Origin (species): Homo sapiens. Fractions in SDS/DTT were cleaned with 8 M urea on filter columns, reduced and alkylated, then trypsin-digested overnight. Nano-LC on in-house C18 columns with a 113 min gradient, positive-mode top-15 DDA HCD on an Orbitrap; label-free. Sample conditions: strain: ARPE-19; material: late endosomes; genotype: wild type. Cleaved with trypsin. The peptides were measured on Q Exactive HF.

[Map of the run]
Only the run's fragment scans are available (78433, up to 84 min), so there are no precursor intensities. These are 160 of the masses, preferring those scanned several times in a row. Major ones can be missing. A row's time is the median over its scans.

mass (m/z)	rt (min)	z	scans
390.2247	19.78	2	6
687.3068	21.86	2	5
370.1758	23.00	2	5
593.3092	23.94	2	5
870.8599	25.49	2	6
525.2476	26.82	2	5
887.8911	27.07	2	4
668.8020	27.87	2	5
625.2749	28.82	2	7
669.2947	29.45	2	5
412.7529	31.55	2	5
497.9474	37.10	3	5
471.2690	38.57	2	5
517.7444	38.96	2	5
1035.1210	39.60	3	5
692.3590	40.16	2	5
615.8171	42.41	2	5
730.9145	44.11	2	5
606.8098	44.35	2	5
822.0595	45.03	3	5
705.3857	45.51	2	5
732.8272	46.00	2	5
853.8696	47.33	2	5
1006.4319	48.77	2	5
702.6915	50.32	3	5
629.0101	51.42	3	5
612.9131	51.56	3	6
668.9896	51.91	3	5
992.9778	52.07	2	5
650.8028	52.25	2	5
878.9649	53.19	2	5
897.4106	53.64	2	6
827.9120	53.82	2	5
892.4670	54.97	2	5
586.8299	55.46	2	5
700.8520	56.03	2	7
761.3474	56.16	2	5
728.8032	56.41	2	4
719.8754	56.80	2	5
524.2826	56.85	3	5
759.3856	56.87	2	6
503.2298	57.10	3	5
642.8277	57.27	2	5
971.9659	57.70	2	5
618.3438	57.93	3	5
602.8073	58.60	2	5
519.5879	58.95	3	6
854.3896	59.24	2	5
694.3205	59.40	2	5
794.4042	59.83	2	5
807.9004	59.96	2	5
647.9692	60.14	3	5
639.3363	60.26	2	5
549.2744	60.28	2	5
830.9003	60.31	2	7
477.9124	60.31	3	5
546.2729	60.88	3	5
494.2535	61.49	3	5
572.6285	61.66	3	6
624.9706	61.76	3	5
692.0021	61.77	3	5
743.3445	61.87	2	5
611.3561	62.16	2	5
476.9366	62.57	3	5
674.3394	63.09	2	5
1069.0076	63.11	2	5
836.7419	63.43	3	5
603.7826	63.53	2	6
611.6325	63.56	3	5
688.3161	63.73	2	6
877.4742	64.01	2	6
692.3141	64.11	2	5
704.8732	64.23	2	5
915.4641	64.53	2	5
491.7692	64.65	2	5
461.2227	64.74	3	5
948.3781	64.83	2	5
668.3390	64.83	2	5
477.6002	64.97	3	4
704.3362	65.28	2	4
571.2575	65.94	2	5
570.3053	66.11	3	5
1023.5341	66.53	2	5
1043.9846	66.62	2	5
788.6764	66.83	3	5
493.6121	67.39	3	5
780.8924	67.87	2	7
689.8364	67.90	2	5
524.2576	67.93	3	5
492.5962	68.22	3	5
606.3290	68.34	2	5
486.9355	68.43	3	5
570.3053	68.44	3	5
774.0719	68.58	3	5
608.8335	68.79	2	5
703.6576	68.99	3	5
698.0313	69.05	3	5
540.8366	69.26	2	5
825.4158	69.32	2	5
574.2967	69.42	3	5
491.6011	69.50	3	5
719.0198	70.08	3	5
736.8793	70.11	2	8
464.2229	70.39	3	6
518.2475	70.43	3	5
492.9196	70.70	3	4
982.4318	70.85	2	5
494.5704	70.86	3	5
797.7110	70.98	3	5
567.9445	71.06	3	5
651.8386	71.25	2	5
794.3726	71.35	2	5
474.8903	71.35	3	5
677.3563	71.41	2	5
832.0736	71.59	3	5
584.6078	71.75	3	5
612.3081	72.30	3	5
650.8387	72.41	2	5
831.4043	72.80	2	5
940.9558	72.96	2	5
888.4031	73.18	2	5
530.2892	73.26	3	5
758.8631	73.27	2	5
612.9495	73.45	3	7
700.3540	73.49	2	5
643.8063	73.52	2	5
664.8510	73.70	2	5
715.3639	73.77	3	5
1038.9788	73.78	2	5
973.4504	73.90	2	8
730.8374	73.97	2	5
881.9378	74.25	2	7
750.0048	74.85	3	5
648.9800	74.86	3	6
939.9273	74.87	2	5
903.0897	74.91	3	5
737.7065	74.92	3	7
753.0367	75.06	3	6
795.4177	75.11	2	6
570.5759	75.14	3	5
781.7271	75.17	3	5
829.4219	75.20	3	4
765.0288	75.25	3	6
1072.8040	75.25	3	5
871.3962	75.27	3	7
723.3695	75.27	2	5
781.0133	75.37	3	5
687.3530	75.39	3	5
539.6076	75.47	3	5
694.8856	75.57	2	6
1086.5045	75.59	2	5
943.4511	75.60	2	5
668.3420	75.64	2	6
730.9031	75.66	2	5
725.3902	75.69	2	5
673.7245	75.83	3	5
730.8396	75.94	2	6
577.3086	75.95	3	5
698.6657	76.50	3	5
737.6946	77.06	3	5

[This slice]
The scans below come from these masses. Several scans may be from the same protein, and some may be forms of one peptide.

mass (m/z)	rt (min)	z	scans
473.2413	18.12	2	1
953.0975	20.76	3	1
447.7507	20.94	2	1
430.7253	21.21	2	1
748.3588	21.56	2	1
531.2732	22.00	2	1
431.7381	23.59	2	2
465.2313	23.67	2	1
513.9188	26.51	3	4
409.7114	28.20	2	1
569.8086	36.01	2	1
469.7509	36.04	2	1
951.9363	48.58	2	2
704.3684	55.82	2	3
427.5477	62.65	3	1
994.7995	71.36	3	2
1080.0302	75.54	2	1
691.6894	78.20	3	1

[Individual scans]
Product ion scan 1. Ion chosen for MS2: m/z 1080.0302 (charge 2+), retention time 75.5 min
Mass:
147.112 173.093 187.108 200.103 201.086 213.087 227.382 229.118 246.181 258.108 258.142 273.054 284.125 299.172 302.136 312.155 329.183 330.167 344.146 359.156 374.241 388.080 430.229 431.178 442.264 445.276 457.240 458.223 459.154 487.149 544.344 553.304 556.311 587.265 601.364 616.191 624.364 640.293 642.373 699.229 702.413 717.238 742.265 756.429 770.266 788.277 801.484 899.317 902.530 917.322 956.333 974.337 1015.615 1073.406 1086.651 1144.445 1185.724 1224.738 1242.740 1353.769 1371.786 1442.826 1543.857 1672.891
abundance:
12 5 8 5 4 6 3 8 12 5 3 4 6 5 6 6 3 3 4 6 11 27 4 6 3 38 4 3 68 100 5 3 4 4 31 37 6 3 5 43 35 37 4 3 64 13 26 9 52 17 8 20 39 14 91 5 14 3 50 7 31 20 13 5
Annotation: 147.112 (y1), 173.093 (int. TA), 200.103 (int. AQ), 201.086 (int. AE), 229.118 (int. VE), 246.181 (y2), 258.108 (int. AEG), 258.142 (int. VTG), 273.054 (b2), 284.125 (int. ETA-H2O), 299.172 (int. VAQ), 302.136 (int. ETA), 312.155 (int. VET-H2O), 329.183 (int. TGVA), 330.167 (int. VET), 344.146 (int. EDV), 359.156 (int. TAEG), 374.241 (y3), 388.080 (b3), 431.178 (int. ETAE), 445.276 (y4), 459.154 (a4), 487.149 (b4), 544.344 (y5), 601.364 (y6), 616.191 (b5), 699.229 (b6-H2O), 702.413 (y7), 717.238 (b6), 770.266 (b7-H2O), 788.277 (b7), 801.484 (y8), 899.317 (b8-H2O), 902.530 (y9), 917.322 (b8), 956.333 (b9-H2O), 974.337 (b9), 1015.615 (y10), 1073.406 (b10), 1086.651 (y11), 1144.445 (b11), 1185.724 (y12), 1224.738 (y13-H2O), 1242.740 (y13), 1353.769 (y14-H2O), 1371.786 (y14), 1442.826 (y15), 1543.857 (y16), 1672.891 (y17)
Rank 1: C(pyrocam)EDVETAEGVALTVTGVAQVK
Certainty: likely
Protein: Flotillin-2 (FLOT2, Q14254), if the peptide is right

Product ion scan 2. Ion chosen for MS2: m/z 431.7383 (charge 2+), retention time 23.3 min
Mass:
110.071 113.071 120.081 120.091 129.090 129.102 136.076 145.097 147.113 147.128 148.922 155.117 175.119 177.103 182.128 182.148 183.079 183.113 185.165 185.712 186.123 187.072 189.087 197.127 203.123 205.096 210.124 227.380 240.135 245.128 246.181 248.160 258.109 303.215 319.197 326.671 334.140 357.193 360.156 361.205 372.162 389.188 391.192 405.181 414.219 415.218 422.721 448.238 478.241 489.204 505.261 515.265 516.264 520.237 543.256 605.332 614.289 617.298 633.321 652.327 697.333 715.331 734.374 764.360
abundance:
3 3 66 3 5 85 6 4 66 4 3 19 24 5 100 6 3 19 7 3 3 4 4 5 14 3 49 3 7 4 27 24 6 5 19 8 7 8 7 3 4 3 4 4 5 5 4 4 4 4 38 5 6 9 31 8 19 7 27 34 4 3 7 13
Annotation: 129.102 (y1-H2O), 147.113 (y1), 240.135 (b2-H2O), 246.181 (y2), 361.205 (y3), 372.162 (b3-NH3), 389.188 (b3), 605.332 (y5), 617.298 (b5), 734.374 (y6)
Rank 1: KEMLDVK
Certainty: probable
Protein: Flotillin-2 (FLOT2, Q14254)

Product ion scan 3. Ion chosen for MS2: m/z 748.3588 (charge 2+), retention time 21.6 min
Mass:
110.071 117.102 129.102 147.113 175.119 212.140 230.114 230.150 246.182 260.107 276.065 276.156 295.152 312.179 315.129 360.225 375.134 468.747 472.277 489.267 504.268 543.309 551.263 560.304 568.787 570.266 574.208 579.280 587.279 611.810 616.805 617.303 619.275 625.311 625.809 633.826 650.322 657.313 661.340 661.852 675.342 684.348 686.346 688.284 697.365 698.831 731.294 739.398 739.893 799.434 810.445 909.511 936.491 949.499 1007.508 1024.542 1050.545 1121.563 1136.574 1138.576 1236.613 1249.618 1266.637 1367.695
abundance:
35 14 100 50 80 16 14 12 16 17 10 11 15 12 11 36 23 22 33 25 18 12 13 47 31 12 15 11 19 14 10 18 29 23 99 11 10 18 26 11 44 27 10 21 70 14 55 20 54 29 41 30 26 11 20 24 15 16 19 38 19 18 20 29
Annotation: 129.102 (y1-H2O), 147.113 (y1), 260.107 (b2), 276.156 (y2), 375.134 (b3), 472.277 (y4), 543.309 (y5), 698.831 (y12(2+)), 949.499 (y8), 1050.545 (y9), 1236.613 (y11)
Rank 1: VC(cam)DATYDKAPVEK
Certainty: probable
Protein: Protein tyrosine phosphatase type IVA 2 (PTP4A2, Q12974)

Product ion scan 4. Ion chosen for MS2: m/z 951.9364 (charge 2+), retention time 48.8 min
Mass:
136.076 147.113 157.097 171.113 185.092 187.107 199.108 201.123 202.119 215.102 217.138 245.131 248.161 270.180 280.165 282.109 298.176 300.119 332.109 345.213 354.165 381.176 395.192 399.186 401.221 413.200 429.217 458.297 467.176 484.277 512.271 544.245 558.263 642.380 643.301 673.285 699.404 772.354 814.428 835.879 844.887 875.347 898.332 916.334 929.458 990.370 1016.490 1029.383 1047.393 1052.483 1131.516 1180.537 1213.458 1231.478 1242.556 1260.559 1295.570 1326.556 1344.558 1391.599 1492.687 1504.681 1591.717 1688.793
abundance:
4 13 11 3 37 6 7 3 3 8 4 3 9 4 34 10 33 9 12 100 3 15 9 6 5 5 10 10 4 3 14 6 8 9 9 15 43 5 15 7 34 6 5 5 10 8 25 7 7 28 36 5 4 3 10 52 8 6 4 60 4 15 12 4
Annotation: 147.113 (y1), 157.097 (int. PS-CO), 171.113 (int. PT-CO), 185.092 (int. PS), 187.107 (a2), 199.108 (int. PT), 201.123 (int. SL), 215.102 (b2), 217.138 (int. LM-CO), 245.131 (int. LM), 248.161 (y2), 280.165 (int. PSL-H2O), 282.109 (int. DPS-H2O), 298.176 (int. PSL), 300.119 (int. DPS), 332.109 (int. EDS), 345.213 (y3), 381.176 (b4-H2O), 399.186 (b4), 413.200 (int. DPSL), 429.217 (int. PSLM), 458.297 (y4), 484.277 (a5), 512.271 (b5), 558.263 (int. PSLME), 642.380 (y6), 673.285 (int. PSLMED), 699.404 (y7), 772.354 (b7), 814.428 (y8), 835.879 (y16-H2O(2+)), 844.887 (y16(2+)), 929.458 (y9), 1016.490 (y10), 1131.516 (y11), 1242.556 (y12-H2O), 1260.559 (y12), 1391.599 (y13), 1504.681 (y14), 1591.717 (y15)
Rank 1: VDPSLMEDSDDGPSLPTK
Certainty: confident
Protein: Protein RER1 (RER1, O15258)

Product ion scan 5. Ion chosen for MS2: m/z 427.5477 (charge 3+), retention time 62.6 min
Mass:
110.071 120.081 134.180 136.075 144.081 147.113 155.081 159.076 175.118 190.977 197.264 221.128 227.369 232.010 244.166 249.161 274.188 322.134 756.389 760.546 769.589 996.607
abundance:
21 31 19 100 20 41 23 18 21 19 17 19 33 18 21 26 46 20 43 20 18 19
Annotation: no ion series assigned
Rank 1: not identified

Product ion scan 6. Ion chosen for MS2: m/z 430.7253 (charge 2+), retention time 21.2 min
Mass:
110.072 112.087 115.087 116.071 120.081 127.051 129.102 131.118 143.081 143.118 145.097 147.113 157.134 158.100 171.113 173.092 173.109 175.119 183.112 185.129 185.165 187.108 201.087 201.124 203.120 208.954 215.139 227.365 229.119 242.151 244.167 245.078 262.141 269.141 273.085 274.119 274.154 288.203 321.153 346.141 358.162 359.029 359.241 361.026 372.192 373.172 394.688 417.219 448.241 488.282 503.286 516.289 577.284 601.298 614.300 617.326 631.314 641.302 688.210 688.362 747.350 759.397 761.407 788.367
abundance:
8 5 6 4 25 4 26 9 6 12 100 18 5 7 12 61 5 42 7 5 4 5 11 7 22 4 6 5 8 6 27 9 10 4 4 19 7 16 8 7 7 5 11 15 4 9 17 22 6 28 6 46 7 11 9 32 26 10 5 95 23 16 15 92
Annotation: 112.087 (imm(R-NH3)), 145.097 (a2), 173.092 (b2), 175.119 (y1), 288.203 (y2), 359.241 (y3), 373.172 (b4), 488.282 (y4), 617.326 (y5), 688.362 (y6), 759.397 (y7)
Rank 1: TAAEEALR
Certainty: confident
Protein: Laminin subunit gamma-1 (LAMC1, P11047)
Probable second peptide in the scan: MVDVGGQR [z=2] - 346.141 (b3), 417.219 (y4), 516.289 (y5), 631.314 (y6)

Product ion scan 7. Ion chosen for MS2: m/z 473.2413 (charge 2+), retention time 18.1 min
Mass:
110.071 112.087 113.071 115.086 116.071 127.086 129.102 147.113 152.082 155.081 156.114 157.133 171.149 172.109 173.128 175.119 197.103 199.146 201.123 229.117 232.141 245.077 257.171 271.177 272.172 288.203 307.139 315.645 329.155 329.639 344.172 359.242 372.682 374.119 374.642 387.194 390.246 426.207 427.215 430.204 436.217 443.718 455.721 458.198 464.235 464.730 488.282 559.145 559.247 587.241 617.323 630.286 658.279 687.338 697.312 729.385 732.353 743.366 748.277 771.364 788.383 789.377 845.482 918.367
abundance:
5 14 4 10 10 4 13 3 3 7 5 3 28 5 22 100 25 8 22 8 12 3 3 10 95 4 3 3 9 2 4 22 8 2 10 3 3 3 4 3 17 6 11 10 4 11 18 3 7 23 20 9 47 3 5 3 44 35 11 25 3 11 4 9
Annotation: 112.087 (imm(R-NH3)), 175.119 (y1), 197.103 (b2-NH3), 245.077 (int. DE), 271.177 (y2-NH3), 288.203 (y2), 329.155 (b3), 329.639 (b6(2+)), 359.242 (y3), 374.119 (int. DEE), 430.204 (a4), 436.217 (y7-NH3(2+)), 458.198 (b4), 464.235 (precursor-H2O(2+)), 464.730 (precursor-NH3(2+)), 488.282 (y4), 559.247 (a5), 587.241 (b5), 617.323 (y5), 630.286 (a6), 658.279 (b6), 732.353 (y6), 743.366 (a7), 771.364 (b7)
Rank 1: GRDEEALR
Certainty: confident
Protein: Solute carrier family 2, facilitated glucose transporter member 6 (SLC2A6, Q9UGQ3)

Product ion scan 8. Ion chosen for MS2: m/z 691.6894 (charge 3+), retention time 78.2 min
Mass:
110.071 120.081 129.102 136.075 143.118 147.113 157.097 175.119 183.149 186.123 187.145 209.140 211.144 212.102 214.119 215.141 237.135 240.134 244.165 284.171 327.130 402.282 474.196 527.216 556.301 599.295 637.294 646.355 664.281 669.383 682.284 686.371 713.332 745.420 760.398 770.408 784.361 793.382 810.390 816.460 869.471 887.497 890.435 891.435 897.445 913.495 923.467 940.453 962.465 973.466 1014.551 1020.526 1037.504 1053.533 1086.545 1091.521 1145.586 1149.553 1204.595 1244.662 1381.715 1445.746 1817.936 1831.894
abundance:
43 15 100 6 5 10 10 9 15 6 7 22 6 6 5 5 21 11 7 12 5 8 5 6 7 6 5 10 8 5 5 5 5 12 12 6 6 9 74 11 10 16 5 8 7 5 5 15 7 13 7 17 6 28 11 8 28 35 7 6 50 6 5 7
Annotation: 175.119 (y1), 556.301 (b11(2+)), 760.398 (y7), 770.408 (b8), 869.471 (b9), 891.435 (y8), 962.465 (y9), 1091.521 (y10), 1204.595 (y11), 1445.746 (y14), 1831.894 (y18)
Rank 1: KIGEAEAAVIEAMGKAEAER
Certainty: probable
Protein: Flotillin-2 (FLOT2, Q14254)

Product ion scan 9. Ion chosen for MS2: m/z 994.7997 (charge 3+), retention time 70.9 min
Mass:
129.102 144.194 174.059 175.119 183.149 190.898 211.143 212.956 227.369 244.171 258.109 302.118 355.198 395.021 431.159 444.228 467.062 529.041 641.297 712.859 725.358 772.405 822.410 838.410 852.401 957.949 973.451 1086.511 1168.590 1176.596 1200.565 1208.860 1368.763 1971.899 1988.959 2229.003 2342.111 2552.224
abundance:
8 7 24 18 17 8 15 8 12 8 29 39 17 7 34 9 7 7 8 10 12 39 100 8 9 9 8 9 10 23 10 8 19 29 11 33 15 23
Annotation: 174.059 (b1), 175.119 (y1), 183.149 (int. PL-CO), 211.143 (int. PL), 258.109 (int. QE), 302.118 (b2), 355.198 (int. PEK), 431.159 (b3), 444.228 (y4), 641.297 (b5), 712.859 (y13(2+)), 725.358 (y7), 822.410 (y8), 957.949 (y17(2+)), 1086.511 (y20(2+)), 1176.596 (y11), 1971.899 (y18), 2229.003 (y21), 2342.111 (y22), 2552.224 (y24)
Rank 1: (ac)-MQEPLLGAEGPDYDTFPEKPPPSPGDR
Certainty: confident
Protein: Solute carrier family 2, facilitated glucose transporter member 6 (SLC2A6, Q9UGQ3)

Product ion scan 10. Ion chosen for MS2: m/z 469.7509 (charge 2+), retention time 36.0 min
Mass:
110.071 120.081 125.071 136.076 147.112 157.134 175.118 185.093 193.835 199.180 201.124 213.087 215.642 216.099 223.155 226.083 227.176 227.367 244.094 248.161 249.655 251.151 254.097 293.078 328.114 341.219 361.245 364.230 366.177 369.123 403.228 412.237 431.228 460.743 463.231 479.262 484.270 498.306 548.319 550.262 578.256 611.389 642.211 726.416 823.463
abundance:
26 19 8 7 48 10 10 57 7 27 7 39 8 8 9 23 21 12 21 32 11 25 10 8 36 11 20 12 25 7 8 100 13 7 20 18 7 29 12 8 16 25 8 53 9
Annotation: 110.071 (imm(H)), 147.112 (y1), 185.093 (a2), 213.087 (b2), 223.155 (int. LH-CO), 248.161 (y2), 249.655 (y4(2+)), 251.151 (int. LH), 328.114 (b3), 361.245 (y3), 366.177 (int. DLH), 403.228 (y7-H2O(2+)), 412.237 (y7(2+)), 460.743 (precursor-H2O(2+)), 463.231 (int. PDLH), 479.262 (int. DLHL), 498.306 (y4), 550.262 (a5), 578.256 (b5), 611.389 (y5), 726.416 (y6), 823.463 (y7)
Rank 1: DPDLHLTK
Certainty: confident
Protein: Solute carrier family 2, facilitated glucose transporter member 6 (SLC2A6, Q9UGQ3)

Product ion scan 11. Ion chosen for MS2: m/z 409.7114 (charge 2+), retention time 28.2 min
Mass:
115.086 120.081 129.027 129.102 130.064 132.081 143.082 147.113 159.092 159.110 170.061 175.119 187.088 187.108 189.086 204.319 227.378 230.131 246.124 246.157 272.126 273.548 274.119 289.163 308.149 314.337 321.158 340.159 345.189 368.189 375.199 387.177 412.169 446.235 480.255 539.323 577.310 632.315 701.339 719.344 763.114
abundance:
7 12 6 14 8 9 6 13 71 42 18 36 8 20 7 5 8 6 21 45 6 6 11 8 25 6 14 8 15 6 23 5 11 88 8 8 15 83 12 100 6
Annotation: 159.092 (imm(W)), 175.119 (y1), 187.108 (b2), 246.124 (int. SW-CO), 246.157 (y2), 272.126 (int. AEA), 274.119 (int. SW), 308.149 (y5-NH3(2+)), 345.189 (a3), 375.199 (y3), 446.235 (y4), 632.315 (y5), 701.339 (y6-H2O), 719.344 (y6)
Rank 1: VSWAEAR
Certainty: confident
Protein: Solute carrier family 2, facilitated glucose transporter member 6 (SLC2A6, Q9UGQ3)

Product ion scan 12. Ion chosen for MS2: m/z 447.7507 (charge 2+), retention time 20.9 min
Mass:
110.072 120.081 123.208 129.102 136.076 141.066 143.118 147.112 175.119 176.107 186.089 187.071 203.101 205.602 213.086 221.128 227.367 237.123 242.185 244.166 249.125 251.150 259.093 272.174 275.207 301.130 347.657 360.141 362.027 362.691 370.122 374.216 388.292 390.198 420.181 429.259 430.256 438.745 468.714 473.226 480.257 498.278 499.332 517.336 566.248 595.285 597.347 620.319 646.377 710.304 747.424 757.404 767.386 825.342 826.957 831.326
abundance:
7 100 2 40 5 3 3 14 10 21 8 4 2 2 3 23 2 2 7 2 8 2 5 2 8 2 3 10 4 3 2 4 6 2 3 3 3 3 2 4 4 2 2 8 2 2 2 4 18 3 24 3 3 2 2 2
Annotation: 120.081 (imm(F)), 129.102 (y1-H2O), 147.112 (y1), 221.128 (a2), 242.185 (int. LK), 249.125 (b2), 259.093 (int. EE), 275.207 (y2), 360.141 (int. TEE), 374.216 (y6(2+)), 388.292 (y3), 438.745 (precursor-H2O(2+)), 473.226 (int. TEEL), 517.336 (y4), 646.377 (y5), 747.424 (y6)
Rank 1: FTEELKK
Certainty: confident
Protein: Protein tyrosine phosphatase type IVA 2 (PTP4A2, Q12974)

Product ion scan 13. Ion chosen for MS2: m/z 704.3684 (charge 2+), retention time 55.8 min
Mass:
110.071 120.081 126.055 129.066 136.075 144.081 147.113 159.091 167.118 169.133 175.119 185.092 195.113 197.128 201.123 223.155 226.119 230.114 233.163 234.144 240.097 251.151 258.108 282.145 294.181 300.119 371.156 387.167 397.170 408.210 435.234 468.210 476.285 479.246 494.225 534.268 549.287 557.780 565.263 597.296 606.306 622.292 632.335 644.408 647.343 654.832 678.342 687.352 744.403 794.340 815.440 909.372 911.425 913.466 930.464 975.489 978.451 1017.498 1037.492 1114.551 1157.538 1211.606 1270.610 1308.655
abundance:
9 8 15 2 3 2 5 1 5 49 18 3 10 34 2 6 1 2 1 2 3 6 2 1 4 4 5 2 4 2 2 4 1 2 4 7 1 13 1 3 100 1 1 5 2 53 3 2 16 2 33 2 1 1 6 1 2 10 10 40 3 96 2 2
Annotation: 120.081 (imm(F)), 167.118 (int. PP-CO), 169.133 (a2), 175.119 (y1), 185.092 (int. PS), 195.113 (int. PP), 197.128 (b2), 282.145 (int. PPS), 294.181 (b3), 300.119 (int. PSD), 371.156 (int. PSDA), 397.170 (int. PPSD), 468.210 (int. PPSDA), 494.225 (int. PPPSD), 534.268 (y4), 557.780 (y10(2+)), 565.263 (int. PPPSDA), 597.296 (y11-H2O(2+)), 606.306 (y11(2+)), 654.832 (y12(2+)), 744.403 (y6), 815.440 (y7), 930.464 (y8), 1017.498 (y9), 1114.551 (y10), 1211.606 (y11), 1308.655 (y12)
Rank 1: VPPPSDAPLPFDR
Certainty: confident
Protein: Complement C1q tumor necrosis factor-related protein 5 (C1QTNF5, Q9BXJ0)

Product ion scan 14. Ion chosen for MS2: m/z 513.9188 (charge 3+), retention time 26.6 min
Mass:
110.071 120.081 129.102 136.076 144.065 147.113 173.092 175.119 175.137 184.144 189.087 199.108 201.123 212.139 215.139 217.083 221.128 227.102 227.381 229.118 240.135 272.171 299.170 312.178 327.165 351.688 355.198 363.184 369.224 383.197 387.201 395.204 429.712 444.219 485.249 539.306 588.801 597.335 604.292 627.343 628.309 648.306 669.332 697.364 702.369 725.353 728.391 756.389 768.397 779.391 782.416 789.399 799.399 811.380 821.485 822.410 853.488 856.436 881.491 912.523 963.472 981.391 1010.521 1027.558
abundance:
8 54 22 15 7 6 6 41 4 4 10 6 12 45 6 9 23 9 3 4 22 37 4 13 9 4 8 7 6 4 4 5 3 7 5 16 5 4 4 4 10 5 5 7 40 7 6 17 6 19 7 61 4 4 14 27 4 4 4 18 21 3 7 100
Relative to scan 9, this peptide measures about 1442.64 Da lighter. The peaks in common include scan 9's y1, y4, y7 and y8.
Annotation: 120.081 (imm(F)), 175.119 (y1), 189.087 (a2), 217.083 (b2), 355.198 (int. PEK), 363.184 (y7(2+)), 444.219 (y4), 588.801 (y11(2+)), 628.309 (y6), 725.353 (y7), 822.410 (y8)
Rank 1: DTFPEKPPPSPGDR
Certainty: confident
Protein: Solute carrier family 2, facilitated glucose transporter member 6 (SLC2A6, Q9UGQ3)

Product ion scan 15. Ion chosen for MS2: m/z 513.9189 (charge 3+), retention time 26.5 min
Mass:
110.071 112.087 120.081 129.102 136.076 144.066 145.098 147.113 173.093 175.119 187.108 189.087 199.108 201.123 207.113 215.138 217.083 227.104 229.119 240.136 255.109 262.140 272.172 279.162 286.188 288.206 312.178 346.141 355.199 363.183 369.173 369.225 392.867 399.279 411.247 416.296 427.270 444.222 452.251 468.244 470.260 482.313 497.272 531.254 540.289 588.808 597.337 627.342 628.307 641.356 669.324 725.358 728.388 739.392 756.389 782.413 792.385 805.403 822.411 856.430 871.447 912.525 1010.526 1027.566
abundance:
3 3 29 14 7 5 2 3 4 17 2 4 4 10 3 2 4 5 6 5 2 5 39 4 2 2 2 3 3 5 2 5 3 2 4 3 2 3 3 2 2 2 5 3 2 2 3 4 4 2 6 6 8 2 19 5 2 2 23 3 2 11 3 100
Same precursor as scan 14 and at about the same time. The peaks in common include scan 14's b2, y1, y4, y6, y7, y7(2+), y8 and y11(2+).
Annotation: 112.087 (imm(R-NH3)), 120.081 (imm(F)), 175.119 (y1), 189.087 (a2), 217.083 (b2), 346.141 (b3-H2O), 355.199 (int. PEK), 363.183 (y7(2+)), 444.222 (y4), 452.251 (int. PEKP), 531.254 (y5), 588.808 (y11(2+)), 628.307 (y6), 725.358 (y7), 822.411 (y8)
Rank 1: DTFPEKPPPSPGDR
Certainty: confident
Protein: Solute carrier family 2, facilitated glucose transporter member 6 (SLC2A6, Q9UGQ3)

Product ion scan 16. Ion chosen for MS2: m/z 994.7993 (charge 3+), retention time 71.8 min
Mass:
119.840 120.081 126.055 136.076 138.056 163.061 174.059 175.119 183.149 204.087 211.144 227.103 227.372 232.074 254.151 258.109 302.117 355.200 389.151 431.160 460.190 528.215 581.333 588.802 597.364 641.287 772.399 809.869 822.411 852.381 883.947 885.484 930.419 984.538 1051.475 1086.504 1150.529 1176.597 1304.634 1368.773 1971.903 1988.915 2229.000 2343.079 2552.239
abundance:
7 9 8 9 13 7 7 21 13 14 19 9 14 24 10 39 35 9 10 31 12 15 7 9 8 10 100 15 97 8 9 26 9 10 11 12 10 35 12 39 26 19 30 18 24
Same precursor as scan 9. Shared peaks include that scan's b5, y1, y8, y11, y18, y20(2+), y21 and y24.
Annotation: 120.081 (imm(F)), 136.076 (imm(Y)), 174.059 (b1), 175.119 (y1), 183.149 (int. PL-CO), 211.144 (int. PL), 227.103 (int. EP), 258.109 (int. QE), 302.117 (b2), 355.200 (int. PEK), 431.160 (b3), 528.215 (b4), 581.333 (int. PLLGAE), 588.802 (y11(2+)), 641.287 (b5), 822.411 (y8), 1051.475 (b10-NH3), 1086.504 (y20(2+)), 1176.597 (y11), 1971.903 (y18), 2229.000 (y21), 2552.239 (y24)
Rank 1: (ac)-MQEPLLGAEGPDYDTFPEKPPPSPGDR
Certainty: probable
Protein: Solute carrier family 2, facilitated glucose transporter member 6 (SLC2A6, Q9UGQ3)

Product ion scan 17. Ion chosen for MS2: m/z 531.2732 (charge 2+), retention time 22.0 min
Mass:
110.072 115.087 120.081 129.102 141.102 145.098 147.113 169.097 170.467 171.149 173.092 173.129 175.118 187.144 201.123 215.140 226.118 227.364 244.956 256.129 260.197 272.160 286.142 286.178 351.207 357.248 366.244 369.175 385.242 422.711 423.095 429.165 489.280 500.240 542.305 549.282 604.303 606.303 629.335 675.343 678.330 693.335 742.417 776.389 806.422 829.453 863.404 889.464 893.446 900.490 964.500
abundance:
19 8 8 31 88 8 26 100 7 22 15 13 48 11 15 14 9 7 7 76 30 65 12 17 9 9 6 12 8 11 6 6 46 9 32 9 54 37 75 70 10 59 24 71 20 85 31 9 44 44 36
Annotation: 141.102 (a2), 169.097 (b2), 175.118 (y1), 256.129 (b3), 272.160 (int. ASL), 542.305 (y6-CH4SO), 549.282 (y5), 606.303 (y6), 629.335 (y7-CH4SO), 693.335 (y7), 742.417 (y8-CH4SO), 806.422 (y8), 829.453 (y9-CH4SO), 893.446 (y9), 900.490 (y10-CH4SO)
Rank 1: PASLSGGAM(ox)VR
Certainty: confident
Protein: Complement C1q tumor necrosis factor-related protein 5 (C1QTNF5, Q9BXJ0)

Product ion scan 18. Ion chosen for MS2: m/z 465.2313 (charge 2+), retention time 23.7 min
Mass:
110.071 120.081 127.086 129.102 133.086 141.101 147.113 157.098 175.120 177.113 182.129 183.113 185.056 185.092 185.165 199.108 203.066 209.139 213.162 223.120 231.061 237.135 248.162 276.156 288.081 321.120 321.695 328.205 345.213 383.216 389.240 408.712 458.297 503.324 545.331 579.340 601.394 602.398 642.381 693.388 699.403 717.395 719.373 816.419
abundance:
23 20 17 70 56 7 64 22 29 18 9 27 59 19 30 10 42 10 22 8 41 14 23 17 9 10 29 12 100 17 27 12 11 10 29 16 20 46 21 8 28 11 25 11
Compared with scan 4, this peptide measures about 973.41 Da lighter. Recurring here: that scan's y1, y2, y3, y4, y6 and y7.
Annotation: 129.102 (y1-H2O), 147.113 (y1), 203.066 (a2), 231.061 (b2), 248.162 (y2), 288.081 (b3), 321.695 (y6(2+)), 345.213 (y3), 458.297 (y4), 545.331 (y5), 642.381 (y6), 699.403 (y7)
Rank 1: DDGPSLPTK
Certainty: confident
Protein: Protein RER1 (RER1, O15258)

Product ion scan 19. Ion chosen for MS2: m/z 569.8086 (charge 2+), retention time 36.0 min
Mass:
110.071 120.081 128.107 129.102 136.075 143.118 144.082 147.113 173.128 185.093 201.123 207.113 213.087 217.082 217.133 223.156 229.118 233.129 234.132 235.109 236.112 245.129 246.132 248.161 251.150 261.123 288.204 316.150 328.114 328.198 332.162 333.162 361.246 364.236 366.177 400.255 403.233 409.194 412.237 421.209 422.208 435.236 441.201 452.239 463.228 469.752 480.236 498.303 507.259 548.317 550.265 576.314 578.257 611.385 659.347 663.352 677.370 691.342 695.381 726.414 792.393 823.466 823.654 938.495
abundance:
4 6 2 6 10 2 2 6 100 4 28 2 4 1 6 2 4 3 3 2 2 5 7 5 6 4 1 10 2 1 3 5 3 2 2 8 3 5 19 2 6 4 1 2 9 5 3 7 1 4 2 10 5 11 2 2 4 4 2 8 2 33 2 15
Relative to scan 10, the neutral mass is about 200.12 Da heavier. Recurring here: that scan's y1, y2, y3, y4, y5, y6, y7 and y7(2+).
Annotation: 110.071 (imm(H)), 129.102 (y1-H2O), 147.113 (y1), 173.128 (a2), 185.093 (int. DP-CO), 201.123 (b2), 213.087 (int. DP), 223.156 (int. LH-CO), 229.118 (int. LD), 248.161 (y2), 251.150 (int. LH), 316.150 (b3), 328.114 (int. DPD), 361.246 (y3), 364.236 (int. LHL), 366.177 (int. DLH), 403.233 (y7-H2O(2+)), 412.237 (y7(2+)), 441.201 (int. LDPD), 463.228 (int. PDLH), 469.752 (y8(2+)), 498.303 (y4), 576.314 (int. PDLHL), 611.385 (y5), 726.414 (y6), 823.466 (y7), 938.495 (y8)
Rank 1: SLDPDLHLTK
Certainty: confident
Protein: Solute carrier family 2, facilitated glucose transporter member 6 (SLC2A6, Q9UGQ3)

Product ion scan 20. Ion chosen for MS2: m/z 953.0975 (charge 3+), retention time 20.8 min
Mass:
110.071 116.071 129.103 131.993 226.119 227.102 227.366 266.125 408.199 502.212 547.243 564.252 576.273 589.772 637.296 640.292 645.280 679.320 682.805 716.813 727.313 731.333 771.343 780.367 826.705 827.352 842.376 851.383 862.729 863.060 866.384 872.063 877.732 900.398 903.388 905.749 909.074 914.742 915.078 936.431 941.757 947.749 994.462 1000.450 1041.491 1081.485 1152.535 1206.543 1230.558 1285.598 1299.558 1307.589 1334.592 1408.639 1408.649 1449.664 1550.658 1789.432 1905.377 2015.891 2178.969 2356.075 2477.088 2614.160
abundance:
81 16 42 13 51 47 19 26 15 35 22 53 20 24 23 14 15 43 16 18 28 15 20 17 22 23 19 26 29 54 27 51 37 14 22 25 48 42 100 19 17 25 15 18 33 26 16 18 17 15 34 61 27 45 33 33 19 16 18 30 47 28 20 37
Annotation: 110.071 (imm(H)), 116.071 (y1), 226.119 (y2-H2O), 227.102 (y2-NH3), 266.125 (int. HQ), 502.212 (b4), 547.243 (y9(2+)), 564.252 (y5-H2O), 589.772 (b10(2+)), 645.280 (b11-H2O(2+)), 679.320 (y6), 716.813 (y13-NH3(2+)), 827.352 (b7), 842.376 (y7), 900.398 (y16-NH3(2+)), 1041.491 (b9), 1081.485 (b19-NH3(2+)), 1230.558 (b22-NH3(2+)), 1307.589 (b11), 1334.592 (y12-H2O), 1408.639 (b12), 1449.664 (y13), 2015.891 (b18), 2178.969 (b19), 2356.075 (y21), 2477.088 (b22), 2614.160 (b23)
Rank 1: KEEDSHTTLHETPTTGNHYPSNHQP
Certainty: confident
Protein: Phospholipid phosphatase 1 (PLPP1, O14494)

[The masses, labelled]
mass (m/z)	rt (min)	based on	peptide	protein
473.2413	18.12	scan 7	GRDEEALR	SLC2A6
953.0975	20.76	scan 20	KEEDSHTTLHETPTTGNHYPSNHQP	PLPP1
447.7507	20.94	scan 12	FTEELKK	PTP4A2
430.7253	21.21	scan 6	TAAEEALR	LAMC1
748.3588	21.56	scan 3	VC(cam)DATYDKAPVEK	PTP4A2
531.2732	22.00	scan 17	PASLSGGAM(ox)VR	C1QTNF5
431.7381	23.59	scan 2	KEMLDVK	FLOT2
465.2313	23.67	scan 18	DDGPSLPTK	RER1
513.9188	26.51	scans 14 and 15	DTFPEKPPPSPGDR	SLC2A6
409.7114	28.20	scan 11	VSWAEAR	SLC2A6
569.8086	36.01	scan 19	SLDPDLHLTK	SLC2A6
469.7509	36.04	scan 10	DPDLHLTK	SLC2A6
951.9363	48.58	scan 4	VDPSLMEDSDDGPSLPTK	RER1
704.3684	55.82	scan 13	VPPPSDAPLPFDR	C1QTNF5
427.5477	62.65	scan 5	no label	-
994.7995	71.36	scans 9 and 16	(ac)-MQEPLLGAEGPDYDTFPEKPPPSPGDR	SLC2A6
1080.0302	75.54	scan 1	C(pyrocam)EDVETAEGVALTVTGVAQVK (uncertain)	FLOT2, if the peptide is right
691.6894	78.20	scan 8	KIGEAEAAVIEAMGKAEAER	FLOT2

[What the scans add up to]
- Scans 2 and 8: 2 peptides of Flotillin-2 (FLOT2, Q14254). These scans cover residues 199-205 and 321-340 of its 428 residues. Scan 1 may belong here too.
- Scans 3 and 12: 2 peptides of Protein tyrosine phosphatase type IVA 2 (PTP4A2, Q12974). These scans cover residues 30-36 and 45-57 of its 167 residues.
- Scans 4 and 18: 2 peptides of Protein RER1 (RER1, O15258). These scans cover residues 87-104 of its 196 residues.
- Scans 7, 9, 10, 11, 14, 15, 16 and 19: 6 peptides of Solute carrier family 2, facilitated glucose transporter member 6 (SLC2A6, Q9UGQ3). These scans cover residues 1-27, 69-78, 225-232 and 262-268 of its 507 residues.
- Scans 13 and 17: 2 peptides of Complement C1q tumor necrosis factor-related protein 5 (C1QTNF5, Q9BXJ0). These scans cover residues 115-127 and 188-198 of its 243 residues.